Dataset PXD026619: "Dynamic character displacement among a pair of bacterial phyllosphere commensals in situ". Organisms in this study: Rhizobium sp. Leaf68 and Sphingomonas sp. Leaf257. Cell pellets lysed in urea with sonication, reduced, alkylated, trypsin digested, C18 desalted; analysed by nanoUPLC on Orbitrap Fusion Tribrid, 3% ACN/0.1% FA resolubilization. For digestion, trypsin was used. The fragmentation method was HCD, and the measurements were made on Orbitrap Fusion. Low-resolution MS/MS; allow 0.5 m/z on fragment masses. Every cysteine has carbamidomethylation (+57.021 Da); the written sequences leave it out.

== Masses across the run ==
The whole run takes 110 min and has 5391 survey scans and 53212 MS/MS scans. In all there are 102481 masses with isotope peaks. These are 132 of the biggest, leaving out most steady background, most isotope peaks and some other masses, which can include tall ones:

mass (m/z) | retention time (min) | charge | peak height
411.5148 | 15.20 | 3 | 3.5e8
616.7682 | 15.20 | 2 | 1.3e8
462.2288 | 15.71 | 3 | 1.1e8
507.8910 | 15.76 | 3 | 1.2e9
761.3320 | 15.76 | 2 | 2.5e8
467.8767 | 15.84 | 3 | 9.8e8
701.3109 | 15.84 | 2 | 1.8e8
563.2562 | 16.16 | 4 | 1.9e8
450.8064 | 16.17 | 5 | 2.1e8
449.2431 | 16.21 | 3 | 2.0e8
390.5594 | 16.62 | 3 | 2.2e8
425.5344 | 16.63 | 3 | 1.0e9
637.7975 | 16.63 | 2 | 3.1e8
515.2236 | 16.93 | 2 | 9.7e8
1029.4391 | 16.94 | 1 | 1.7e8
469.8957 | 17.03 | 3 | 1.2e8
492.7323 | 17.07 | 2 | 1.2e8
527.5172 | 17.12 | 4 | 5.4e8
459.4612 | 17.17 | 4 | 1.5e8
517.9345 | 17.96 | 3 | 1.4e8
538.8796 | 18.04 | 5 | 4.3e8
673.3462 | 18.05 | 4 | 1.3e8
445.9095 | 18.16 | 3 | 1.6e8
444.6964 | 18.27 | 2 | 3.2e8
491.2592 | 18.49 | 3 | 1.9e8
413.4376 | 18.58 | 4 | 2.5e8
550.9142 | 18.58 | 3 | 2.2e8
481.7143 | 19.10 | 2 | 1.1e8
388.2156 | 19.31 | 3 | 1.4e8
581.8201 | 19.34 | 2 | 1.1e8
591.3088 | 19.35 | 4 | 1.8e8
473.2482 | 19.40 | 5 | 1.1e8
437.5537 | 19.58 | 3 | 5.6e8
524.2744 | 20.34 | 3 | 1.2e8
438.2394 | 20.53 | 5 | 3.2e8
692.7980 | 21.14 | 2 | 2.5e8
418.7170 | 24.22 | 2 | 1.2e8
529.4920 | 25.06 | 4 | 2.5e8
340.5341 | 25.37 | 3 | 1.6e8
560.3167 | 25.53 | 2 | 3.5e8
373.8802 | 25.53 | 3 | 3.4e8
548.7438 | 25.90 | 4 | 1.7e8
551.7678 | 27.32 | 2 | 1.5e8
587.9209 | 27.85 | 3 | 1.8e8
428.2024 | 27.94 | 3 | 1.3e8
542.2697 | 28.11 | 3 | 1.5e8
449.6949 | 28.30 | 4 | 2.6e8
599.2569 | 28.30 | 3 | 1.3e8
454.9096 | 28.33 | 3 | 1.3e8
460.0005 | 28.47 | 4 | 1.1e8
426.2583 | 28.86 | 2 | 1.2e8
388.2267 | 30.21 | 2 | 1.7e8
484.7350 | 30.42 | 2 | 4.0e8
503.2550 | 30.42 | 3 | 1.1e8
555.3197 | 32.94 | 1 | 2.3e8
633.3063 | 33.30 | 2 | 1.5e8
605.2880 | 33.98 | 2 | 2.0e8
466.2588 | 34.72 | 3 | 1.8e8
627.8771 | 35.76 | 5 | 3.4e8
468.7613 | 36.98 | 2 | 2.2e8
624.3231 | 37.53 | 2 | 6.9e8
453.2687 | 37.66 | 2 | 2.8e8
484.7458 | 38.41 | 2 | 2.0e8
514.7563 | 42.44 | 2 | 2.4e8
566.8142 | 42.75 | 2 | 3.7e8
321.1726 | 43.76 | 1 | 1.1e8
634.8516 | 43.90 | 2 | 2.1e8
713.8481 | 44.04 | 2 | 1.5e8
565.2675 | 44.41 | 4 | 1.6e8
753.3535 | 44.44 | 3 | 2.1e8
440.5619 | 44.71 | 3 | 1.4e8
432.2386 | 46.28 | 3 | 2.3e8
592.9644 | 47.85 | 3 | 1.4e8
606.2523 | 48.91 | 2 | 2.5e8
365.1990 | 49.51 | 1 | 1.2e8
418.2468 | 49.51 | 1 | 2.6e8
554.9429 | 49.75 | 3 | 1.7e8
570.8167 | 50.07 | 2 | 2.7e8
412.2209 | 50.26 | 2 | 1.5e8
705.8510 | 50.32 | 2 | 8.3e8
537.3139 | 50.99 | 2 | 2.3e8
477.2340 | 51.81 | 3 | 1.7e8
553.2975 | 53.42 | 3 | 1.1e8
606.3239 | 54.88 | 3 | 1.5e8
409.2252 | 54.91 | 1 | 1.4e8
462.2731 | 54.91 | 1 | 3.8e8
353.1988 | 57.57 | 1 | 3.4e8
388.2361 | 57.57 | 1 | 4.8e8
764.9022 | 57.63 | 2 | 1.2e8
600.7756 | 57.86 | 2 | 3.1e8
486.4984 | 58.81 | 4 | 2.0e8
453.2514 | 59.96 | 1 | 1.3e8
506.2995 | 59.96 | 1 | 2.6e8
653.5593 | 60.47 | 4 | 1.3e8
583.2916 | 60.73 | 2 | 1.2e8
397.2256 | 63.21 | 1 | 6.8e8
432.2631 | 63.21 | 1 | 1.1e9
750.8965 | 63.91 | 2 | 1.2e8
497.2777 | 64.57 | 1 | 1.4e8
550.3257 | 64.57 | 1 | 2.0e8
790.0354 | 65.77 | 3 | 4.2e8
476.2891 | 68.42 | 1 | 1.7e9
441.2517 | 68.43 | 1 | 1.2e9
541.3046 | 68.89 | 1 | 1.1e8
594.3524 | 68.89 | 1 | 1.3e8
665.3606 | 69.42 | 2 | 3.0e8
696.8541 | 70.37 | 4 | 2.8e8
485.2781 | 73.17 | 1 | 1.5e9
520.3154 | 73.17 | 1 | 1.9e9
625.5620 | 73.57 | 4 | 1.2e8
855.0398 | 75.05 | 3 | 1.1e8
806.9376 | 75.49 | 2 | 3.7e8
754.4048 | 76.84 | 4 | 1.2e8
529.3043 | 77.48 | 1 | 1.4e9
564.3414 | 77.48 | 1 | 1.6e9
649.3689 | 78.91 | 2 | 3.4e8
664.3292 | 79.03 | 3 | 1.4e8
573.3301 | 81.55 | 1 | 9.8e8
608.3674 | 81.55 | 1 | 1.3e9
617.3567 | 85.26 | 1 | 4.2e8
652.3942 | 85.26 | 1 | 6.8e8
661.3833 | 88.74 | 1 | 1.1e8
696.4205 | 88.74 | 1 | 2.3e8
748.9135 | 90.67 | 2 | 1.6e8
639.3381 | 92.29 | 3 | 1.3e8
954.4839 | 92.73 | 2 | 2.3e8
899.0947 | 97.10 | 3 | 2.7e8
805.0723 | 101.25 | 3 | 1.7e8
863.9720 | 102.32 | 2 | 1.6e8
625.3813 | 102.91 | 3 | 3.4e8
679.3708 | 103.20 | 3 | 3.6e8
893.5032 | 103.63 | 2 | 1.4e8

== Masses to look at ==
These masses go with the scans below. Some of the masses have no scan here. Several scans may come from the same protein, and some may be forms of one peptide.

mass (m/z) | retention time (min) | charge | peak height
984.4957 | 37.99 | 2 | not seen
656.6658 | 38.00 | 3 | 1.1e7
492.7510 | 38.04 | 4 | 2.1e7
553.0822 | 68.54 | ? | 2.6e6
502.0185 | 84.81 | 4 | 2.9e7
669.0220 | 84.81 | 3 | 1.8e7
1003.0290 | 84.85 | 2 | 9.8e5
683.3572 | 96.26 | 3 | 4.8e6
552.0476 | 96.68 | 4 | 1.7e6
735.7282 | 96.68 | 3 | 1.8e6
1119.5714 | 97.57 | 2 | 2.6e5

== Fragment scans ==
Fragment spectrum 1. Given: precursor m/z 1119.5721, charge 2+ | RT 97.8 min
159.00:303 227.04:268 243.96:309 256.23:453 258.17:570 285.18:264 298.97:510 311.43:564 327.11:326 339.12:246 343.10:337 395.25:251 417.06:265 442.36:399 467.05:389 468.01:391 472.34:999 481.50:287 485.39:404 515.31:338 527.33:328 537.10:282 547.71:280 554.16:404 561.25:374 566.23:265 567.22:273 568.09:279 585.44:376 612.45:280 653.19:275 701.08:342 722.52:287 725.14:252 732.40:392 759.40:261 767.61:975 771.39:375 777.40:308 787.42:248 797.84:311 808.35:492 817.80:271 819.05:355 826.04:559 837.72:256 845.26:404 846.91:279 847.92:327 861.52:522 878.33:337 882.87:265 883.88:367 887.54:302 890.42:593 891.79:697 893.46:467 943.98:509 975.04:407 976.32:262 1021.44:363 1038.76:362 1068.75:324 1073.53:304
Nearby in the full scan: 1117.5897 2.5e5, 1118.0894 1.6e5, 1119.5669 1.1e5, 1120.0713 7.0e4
Labelled peaks: no assignments
Leading candidate: not identified

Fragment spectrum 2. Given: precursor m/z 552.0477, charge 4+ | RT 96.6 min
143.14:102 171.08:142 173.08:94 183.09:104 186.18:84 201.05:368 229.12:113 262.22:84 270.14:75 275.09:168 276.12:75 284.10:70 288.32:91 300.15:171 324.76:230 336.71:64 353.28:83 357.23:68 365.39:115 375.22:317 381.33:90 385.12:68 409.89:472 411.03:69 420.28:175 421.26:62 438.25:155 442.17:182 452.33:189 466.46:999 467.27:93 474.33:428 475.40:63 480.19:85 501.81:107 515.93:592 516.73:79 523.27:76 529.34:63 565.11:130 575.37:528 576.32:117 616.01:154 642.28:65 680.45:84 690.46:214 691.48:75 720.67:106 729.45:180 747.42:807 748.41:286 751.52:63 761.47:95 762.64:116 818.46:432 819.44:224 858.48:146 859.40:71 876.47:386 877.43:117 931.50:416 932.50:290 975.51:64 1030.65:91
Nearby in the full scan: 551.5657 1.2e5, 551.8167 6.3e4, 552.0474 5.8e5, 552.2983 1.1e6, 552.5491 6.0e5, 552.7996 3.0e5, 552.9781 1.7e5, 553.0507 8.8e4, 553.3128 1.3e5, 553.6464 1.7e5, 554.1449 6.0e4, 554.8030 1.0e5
Labelled peaks:
375.22,y3 +RLS
474.33,y4 +V
575.37,y5 +T
288.32,y5^2
690.46,y6 +D
747.42,y7 +G
876.47,y8 +E
975.51,y9 +V
275.09,b2 +HH
438.25,b3 +Y
324.76,b5^2 +LP
761.47,b6 +L
381.33,b6^2
818.46,b7 +G
409.89,b7^2
931.50,b8 +L
466.46,b8^2
1030.65,b9 +V
515.93,b9^2
616.01,b11^2 +AE
357.23,y3-H2O
729.45,y7-H2O
858.48,y8-H2O
420.28,b3-H2O
523.27,a4
421.26,b3-H2O+i
475.40,y4+i
576.32,y5+i
691.48,y6+i
748.41,y7+i
819.44,b7+i
877.43,y8+i
932.50,b8+i
Leading candidate: HHYLPLGLVAEVEGDTVRLS, probability 99%
Source protein: DUF2171 domain-containing protein (N4G62_02225, A0ABU5LLP1, Sphingomonas sanguinis)

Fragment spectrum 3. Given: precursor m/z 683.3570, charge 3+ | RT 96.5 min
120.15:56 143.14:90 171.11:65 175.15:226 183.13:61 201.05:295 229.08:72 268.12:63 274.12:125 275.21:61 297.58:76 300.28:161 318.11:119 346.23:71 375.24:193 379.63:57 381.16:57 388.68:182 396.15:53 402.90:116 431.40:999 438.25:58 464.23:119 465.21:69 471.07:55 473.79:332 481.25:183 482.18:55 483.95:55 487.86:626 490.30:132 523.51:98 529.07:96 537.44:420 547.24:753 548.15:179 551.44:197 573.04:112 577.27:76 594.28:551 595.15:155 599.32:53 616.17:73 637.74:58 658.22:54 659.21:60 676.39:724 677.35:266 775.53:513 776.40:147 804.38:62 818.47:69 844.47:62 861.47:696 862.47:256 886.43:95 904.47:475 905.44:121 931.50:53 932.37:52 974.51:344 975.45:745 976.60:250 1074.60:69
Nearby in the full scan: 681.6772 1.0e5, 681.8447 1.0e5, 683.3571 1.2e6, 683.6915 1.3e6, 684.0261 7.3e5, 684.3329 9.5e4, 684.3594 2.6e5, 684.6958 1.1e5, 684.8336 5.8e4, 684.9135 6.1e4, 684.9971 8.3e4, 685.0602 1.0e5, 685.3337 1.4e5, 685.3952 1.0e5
Labelled peaks:
175.15,y1 +R
274.12,y2 +V
375.24,y3 +T
490.30,y4 +D
547.24,y5 +G
676.39,y6 +E
775.53,y7 +V
388.68,y7^2
904.47,y8 +E
975.45,y9 +A
1074.60,y10 +V
318.11,b2 +(carb)-HH
481.25,b3 +Y
594.28,b4 +L
297.58,b4^2
346.23,b5^2 +P
804.38,b6 +L
402.90,b6^2
861.47,b7 +G
431.40,b7^2
974.51,b8 +L
487.86,b8^2
537.44,b9^2 +V
573.04,b10^2 +A
886.43,y8-H2O
464.23,b3-NH3
482.18,b3+i
548.15,y5+i
595.15,b4+i
677.35,y6+i
776.40,y7+i
862.47,b7+i
905.44,y8+i
976.60,y9+i
Leading candidate: (carb)-HHYLPLGLVAEVEGDTVR, probability 80%; alternatively another sequence or form, probability 20%
Source protein: DUF2171 domain-containing protein (N4G62_02225, A0ABU5LLP1, Sphingomonas sanguinis), if the peptide is right

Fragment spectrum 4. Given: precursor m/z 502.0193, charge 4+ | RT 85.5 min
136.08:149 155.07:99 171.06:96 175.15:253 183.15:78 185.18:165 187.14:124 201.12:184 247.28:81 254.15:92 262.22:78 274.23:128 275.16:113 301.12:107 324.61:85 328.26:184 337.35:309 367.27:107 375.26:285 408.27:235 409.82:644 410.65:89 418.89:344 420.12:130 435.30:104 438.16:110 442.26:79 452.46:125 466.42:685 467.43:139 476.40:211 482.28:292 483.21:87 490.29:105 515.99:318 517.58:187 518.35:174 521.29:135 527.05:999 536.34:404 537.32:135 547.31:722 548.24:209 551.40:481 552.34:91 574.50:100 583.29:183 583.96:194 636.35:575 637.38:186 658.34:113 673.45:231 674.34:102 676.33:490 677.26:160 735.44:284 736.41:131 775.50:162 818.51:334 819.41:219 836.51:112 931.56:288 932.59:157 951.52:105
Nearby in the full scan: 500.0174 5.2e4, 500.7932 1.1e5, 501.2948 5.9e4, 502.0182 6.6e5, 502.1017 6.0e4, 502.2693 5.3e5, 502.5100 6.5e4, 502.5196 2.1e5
Compared with scan 2, the neutral mass is about 200.11 Da lighter. Recurring here: scan 2's b3, b7, b7^2, b8, b8^2 and b9^2. Shifted by that mass: that scan's y3 to 175.15 (y1 here), y4 to 274.23 (y2 here), y5 to 375.26 (y3 here), y6 to 490.29 (y4 here), y7 to 547.31 (y5 here).
Labelled peaks:
175.15,y1 +R
274.23,y2 +V
375.26,y3 +T
490.29,y4 +D
547.31,y5 +G
676.33,y6 +E
775.50,y7 +V
438.16,b3 +HHY
818.51,b7
409.82,b7^2
931.56,b8 +L
466.42,b8^2
515.99,b9^2 +V
658.34,y6-H2O
551.40,b10^2 or b4
136.08,Imm-Y
548.24,y5+i
677.26,y6+i
819.41,b7+i
932.59,b8+i
Leading candidate: HHYLPLGLVAEVEGDTVR, probability 99%
Source protein: DUF2171 domain-containing protein (N4G62_02225, A0ABU5LLP1, Sphingomonas sanguinis)

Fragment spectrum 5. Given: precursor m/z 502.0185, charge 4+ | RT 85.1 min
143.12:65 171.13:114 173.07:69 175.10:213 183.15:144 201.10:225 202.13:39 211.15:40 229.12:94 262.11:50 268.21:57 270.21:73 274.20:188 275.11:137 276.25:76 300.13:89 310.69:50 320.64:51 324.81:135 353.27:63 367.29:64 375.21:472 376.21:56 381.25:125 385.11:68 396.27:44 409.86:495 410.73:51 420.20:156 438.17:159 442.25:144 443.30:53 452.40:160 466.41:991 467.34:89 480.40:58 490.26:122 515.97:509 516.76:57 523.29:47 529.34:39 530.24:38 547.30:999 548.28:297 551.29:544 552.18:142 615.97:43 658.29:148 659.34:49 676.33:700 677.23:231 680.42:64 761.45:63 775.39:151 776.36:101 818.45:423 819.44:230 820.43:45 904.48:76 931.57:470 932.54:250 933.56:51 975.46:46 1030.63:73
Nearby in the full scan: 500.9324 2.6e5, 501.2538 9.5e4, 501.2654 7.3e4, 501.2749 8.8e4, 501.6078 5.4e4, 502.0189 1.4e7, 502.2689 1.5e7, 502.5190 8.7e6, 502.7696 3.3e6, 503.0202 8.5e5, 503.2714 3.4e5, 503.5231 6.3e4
Same precursor as scan 4 and at about the same time. Recurring here: that scan's b9^2, y1, y2, y3, y4, y5, y6 and y7.
Labelled peaks:
175.10,y1 +R
274.20,y2 +V
375.21,y3 +T
490.26,y4 +D
547.30,y5 +G
676.33,y6 +E
775.39,y7 +V
904.48,y8 +E
975.46,y9 +A
438.17,b3 +HHY
324.81,b5^2 +LP
761.45,b6 +L
381.25,b6^2
818.45,b7 +G
409.86,b7^2
931.57,b8 +L
466.41,b8^2
1030.63,b9 +V
515.97,b9^2
615.97,b11^2 +AE
658.29,y6-H2O
420.20,b3-H2O
523.29,a4
551.29,b4 or b10^2
376.21,y3+i
548.28,y5+i
677.23,y6+i
819.44,b7+i
932.54,b8+i
Leading candidate: HHYLPLGLVAEVEGDTVR, probability 99%
Source protein: DUF2171 domain-containing protein (N4G62_02225, A0ABU5LLP1, Sphingomonas sanguinis)

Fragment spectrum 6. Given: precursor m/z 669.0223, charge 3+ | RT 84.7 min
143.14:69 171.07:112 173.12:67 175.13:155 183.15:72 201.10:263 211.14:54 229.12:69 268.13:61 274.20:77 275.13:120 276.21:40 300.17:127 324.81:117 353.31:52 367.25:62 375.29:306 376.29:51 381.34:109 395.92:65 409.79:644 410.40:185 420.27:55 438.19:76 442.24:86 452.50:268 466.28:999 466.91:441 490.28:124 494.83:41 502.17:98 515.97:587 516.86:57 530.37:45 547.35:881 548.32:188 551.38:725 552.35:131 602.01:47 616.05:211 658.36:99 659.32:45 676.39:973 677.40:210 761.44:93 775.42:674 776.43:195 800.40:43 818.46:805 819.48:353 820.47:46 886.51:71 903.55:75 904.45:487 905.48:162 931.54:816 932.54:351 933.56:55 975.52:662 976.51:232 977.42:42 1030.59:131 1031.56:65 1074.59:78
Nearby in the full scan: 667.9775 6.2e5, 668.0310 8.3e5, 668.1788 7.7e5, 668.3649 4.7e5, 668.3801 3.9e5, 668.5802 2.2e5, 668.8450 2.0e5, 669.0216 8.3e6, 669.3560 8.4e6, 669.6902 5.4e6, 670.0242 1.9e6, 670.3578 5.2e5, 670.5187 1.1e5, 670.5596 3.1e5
Same neutral mass as scan 5, at another charge and at about the same time. Shared peaks include scan 5's y2, y3, y4, y5, y6, y7, y8 and y9.
Labelled peaks:
175.13,y1 +R
274.20,y2 +V
375.29,y3 +T
490.28,y4 +D
547.35,y5 +G
676.39,y6 +E
775.42,y7 +V
904.45,y8 +E
975.52,y9 +A
1074.59,y10 +V
275.13,b2 +HH
438.19,b3 +Y
324.81,b5^2 +LP
761.44,b6 +L
381.34,b6^2
818.46,b7 +G
409.79,b7^2
931.54,b8 +L
466.28,b8^2
1030.59,b9 +V
515.97,b9^2
616.05,b11^2 +AE
530.37,y5-NH3
658.36,y6-H2O
886.51,y8-H2O
420.27,b3-H2O
800.40,b7-H2O
903.55,a8
551.38,b10^2 or b4
376.29,y3+i
548.32,y5+i
677.40,y6+i
776.43,y7+i
819.48,b7+i
905.48,y8+i
932.54,b8+i
976.51,y9+i
1031.56,b9+i
Leading candidate: HHYLPLGLVAEVEGDTVR, probability 99%
Source protein: DUF2171 domain-containing protein (N4G62_02225, A0ABU5LLP1, Sphingomonas sanguinis)

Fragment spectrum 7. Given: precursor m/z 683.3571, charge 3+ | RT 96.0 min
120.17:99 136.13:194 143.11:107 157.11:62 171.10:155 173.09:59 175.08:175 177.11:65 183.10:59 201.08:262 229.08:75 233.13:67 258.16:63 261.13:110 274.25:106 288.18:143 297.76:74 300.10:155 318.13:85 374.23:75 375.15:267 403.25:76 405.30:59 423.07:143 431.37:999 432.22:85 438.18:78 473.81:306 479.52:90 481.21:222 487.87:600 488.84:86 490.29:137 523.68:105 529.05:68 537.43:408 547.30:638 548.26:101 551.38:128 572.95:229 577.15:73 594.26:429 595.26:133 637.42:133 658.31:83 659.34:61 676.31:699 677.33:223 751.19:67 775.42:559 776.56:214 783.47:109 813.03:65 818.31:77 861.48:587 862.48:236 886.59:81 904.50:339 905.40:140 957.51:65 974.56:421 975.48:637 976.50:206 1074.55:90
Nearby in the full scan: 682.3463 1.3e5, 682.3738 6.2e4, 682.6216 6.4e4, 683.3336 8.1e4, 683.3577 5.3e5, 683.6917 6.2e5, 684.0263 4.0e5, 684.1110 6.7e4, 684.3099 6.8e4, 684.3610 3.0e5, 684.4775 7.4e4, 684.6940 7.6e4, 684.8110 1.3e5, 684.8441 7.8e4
Against scan 4, the neutral mass is about 43.00 Da heavier. Recurring here: scan 4's y1, y2, y3, y4, y5, y6 and y7. Shifted by that mass, divided by the ion's charge: that scan's b3 to 481.21, b7 to 861.48, b7^2 to 431.37, b8 to 974.56, b8^2 to 487.87.
Labelled peaks:
175.08,y1 +R
274.25,y2 +V
375.15,y3 +T
490.29,y4 +D
547.30,y5 +G
676.31,y6 +E
775.42,y7 +V
904.50,y8 +E
975.48,y9 +A
1074.55,y10 +V
318.13,b2 +(carb)-HH
481.21,b3 +Y
594.26,b4 +L
297.76,b4^2
861.48,b7 +PLG
431.37,b7^2
974.56,b8 +L
487.87,b8^2
537.43,b9^2 +V
572.95,b10^2 +A
637.42,b11^2 +E
157.11,y1-H2O
658.31,y6-H2O
300.10,b2-H2O
136.13,Imm-Y
548.26,y5+i
595.26,b4+i
677.33,y6+i
776.56,y7+i
862.48,b7+i
905.40,y8+i
976.50,y9+i
Leading candidate: (carb)-HHYLPLGLVAEVEGDTVR, probability 80%; alternatively another sequence or form, probability 20%
Source protein: DUF2171 domain-containing protein (N4G62_02225, A0ABU5LLP1, Sphingomonas sanguinis), if the peptide is right

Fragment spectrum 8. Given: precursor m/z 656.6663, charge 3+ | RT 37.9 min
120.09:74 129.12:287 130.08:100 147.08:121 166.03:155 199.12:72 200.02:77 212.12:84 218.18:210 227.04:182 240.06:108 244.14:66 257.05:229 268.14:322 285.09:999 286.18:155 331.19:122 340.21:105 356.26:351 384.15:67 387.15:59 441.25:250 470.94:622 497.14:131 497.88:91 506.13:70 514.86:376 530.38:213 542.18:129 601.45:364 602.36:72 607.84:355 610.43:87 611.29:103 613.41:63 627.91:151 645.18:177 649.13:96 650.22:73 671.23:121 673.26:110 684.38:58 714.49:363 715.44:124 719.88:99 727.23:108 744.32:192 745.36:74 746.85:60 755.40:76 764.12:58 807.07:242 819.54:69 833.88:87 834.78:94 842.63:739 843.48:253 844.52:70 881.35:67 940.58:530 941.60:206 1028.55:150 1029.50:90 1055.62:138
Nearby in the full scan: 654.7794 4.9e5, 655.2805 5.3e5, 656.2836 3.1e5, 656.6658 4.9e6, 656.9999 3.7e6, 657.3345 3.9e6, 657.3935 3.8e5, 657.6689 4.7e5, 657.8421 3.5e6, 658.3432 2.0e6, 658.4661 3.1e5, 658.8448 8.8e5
Labelled peaks:
147.08,y1 +K
218.18,y2 +A
331.19,y3 +I
530.38,y5 +AQ
601.45,y6 +A
714.49,y7 +L
843.48,y8 +E
940.58,y9 +P
470.94,y9^2
1055.62,y10 +D
807.07,y15^2
842.63,y16^2 +A
607.84,y17^3 +H
285.09,b2 +FH
356.26,b3 +A
542.18,b5 +GE
671.23,b6 +E
1028.55,b9 +KND
514.86,b9^2
627.91,b11^2 +PE
684.38,b12^2 +L
719.88,b13^2 +A
755.40,b14^2 +A
819.54,b15^2 +Q
129.12,y1-H2O
441.25,y4-H2O
602.36,y6+i
715.44,y7+i
844.52,y8+i
941.60,y9+i
1029.50,b9+i
Leading candidate: FHAGEEKNDPELAAQIAK, probability 99%
Source protein: a variant or close relative of Phosphoglycerate kinase (pgk, A0A7Y7QRY5, Sphingomonas sanguinis)

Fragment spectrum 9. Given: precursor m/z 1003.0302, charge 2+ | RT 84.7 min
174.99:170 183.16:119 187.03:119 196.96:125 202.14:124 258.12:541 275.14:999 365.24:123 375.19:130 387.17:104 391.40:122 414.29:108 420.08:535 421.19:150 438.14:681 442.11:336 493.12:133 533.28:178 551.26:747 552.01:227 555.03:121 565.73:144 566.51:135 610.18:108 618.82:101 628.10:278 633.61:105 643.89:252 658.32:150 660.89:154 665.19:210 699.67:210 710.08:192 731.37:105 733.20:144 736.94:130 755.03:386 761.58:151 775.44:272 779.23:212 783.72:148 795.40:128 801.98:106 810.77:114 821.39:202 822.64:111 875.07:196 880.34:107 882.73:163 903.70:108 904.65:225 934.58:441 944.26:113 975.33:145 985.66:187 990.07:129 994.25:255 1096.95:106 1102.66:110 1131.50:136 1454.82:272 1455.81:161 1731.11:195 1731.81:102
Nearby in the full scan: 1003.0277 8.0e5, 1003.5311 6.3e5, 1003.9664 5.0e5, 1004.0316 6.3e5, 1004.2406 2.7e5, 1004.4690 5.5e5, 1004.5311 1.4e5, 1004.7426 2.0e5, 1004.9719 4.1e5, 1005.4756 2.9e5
The same neutral mass as scan 6, at another charge and at about the same time. Recurring here: that scan's b2, b3, b6, y1, y3, y7, y8 and y9.
Labelled peaks:
174.99,y1 +R
375.19,y3 +TV
775.44,y7
904.65,y8 +E
975.33,y9 +A
1454.82,y14
1731.11,y16 +YL
934.58,y17^2 +H
275.14,b2 +HH
438.14,b3 +Y
551.26,b4 +L
761.58,b6 +PL
1731.81,b16
658.32,y6-H2O
420.08,b3-H2O
533.28,b4-H2O
994.25,p-H2O^2
421.19,b3-H2O+i
1455.81,y14+i
Leading candidate: HHYLPLGLVAEVEGDTVR, probability 99%
Source protein: DUF2171 domain-containing protein (N4G62_02225, A0ABU5LLP1, Sphingomonas sanguinis)

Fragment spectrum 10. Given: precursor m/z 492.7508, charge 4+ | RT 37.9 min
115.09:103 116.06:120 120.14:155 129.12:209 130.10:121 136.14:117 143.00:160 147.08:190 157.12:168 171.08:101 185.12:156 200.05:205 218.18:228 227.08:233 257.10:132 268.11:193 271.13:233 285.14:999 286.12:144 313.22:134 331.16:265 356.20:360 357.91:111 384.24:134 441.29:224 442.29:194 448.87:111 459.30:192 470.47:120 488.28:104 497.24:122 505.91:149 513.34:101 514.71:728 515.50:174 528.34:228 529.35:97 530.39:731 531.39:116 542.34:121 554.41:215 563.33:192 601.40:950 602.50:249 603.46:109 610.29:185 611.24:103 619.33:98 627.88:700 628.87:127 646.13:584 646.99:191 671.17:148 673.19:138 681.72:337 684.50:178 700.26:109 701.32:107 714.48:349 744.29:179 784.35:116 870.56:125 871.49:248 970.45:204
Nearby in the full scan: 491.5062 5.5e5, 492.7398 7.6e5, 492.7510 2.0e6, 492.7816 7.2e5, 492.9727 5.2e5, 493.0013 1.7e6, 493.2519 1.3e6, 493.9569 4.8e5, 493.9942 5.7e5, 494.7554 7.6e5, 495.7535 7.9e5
Same neutral mass as scan 8, at another charge and at about the same time. The peaks in common include scan 8's b11^2, b12^2, y1, y2, y3, y5, y6 and y7.
Labelled peaks:
147.08,y1 +K
218.18,y2 +A
331.16,y3 +I
459.30,y4 +Q
530.39,y5 +A
601.40,y6 +A
714.48,y7 +L
357.91,y7^2
528.34,y10^2 +DPE
285.14,b2 +FH
356.20,b3 +A
542.34,b5 +GE
514.71,b9^2
563.33,b10^2 +P
627.88,b11^2 +E
684.50,b12^2 +L
129.12,y1-H2O
313.22,y3-H2O
441.29,y4-H2O
513.34,y5-NH3
505.91,b9-H2O^2
554.41,b10-H2O^2
488.28,p-H2O^4
120.14,Imm-F
531.39,y5+i
602.50,y6+i
Leading candidate: FHAGEEKNDPELAAQIAK, probability 99%
Source protein: a variant or close relative of Phosphoglycerate kinase (pgk, A0A7Y7QRY5, Sphingomonas sanguinis)

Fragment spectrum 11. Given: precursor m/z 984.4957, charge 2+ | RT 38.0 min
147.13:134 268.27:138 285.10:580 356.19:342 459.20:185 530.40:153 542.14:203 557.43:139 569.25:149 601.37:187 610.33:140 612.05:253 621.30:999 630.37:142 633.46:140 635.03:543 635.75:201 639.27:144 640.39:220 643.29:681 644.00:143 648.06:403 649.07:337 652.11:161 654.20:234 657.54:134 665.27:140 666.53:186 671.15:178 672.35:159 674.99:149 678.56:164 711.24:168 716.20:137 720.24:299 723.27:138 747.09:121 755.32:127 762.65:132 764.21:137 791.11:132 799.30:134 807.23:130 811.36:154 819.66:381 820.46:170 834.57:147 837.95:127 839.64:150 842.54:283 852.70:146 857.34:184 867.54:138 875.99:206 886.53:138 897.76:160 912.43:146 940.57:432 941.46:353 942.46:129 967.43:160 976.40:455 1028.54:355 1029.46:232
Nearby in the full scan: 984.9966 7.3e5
Same neutral mass as scan 8, in a different charge state and at about the same time. Shared peaks include scan 8's b6, b9, b15^2, y1, y5, y6, y9 and y16^2.
Labelled peaks:
147.13,y1 +K
459.20,y4 +QIA
530.40,y5 +A
601.37,y6 +A
940.57,y9 +PEL
842.54,y16^2
285.10,b2 +FH
356.19,b3 +A
542.14,b5 +GE
671.15,b6 +E
799.30,b7 +K
1028.54,b9 +ND
819.66,b15^2
643.29,a6
976.40,p-NH3^2
1029.46,b9+i
Leading candidate: FHAGEEKNDPELAAQIAK, probability 99%
Source protein: a variant or close relative of Phosphoglycerate kinase (pgk, A0A7Y7QRY5, Sphingomonas sanguinis)

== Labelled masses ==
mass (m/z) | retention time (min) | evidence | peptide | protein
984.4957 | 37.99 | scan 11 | FHAGEEKNDPELAAQIAK | a variant or close relative of pgk
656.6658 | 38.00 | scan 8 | FHAGEEKNDPELAAQIAK | a variant or close relative of pgk
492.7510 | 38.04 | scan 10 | FHAGEEKNDPELAAQIAK | a variant or close relative of pgk
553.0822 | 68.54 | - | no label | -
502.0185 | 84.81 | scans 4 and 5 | HHYLPLGLVAEVEGDTVR | DUF2171 domain-containing protein (A0ABU5LLP1)
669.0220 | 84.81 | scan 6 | HHYLPLGLVAEVEGDTVR | DUF2171 domain-containing protein (A0ABU5LLP1)
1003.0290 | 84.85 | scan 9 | HHYLPLGLVAEVEGDTVR | DUF2171 domain-containing protein (A0ABU5LLP1)
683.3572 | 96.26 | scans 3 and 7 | (carb)-HHYLPLGLVAEVEGDTVR (uncertain) | DUF2171 domain-containing protein (A0ABU5LLP1), if the peptide is right
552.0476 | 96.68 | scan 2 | HHYLPLGLVAEVEGDTVRLS | DUF2171 domain-containing protein (A0ABU5LLP1)
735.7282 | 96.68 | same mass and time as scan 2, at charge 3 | HHYLPLGLVAEVEGDTVRLS | DUF2171 domain-containing protein (A0ABU5LLP1)
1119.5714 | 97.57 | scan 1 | no label | -

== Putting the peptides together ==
- Scans 2, 4, 5, 6 and 9: 2 peptides of DUF2171 domain-containing protein (N4G62_02225, A0ABU5LLP1, Sphingomonas sanguinis). These scans cover residues 50-69 of its 83 residues. Scans 3 and 7 may belong here too.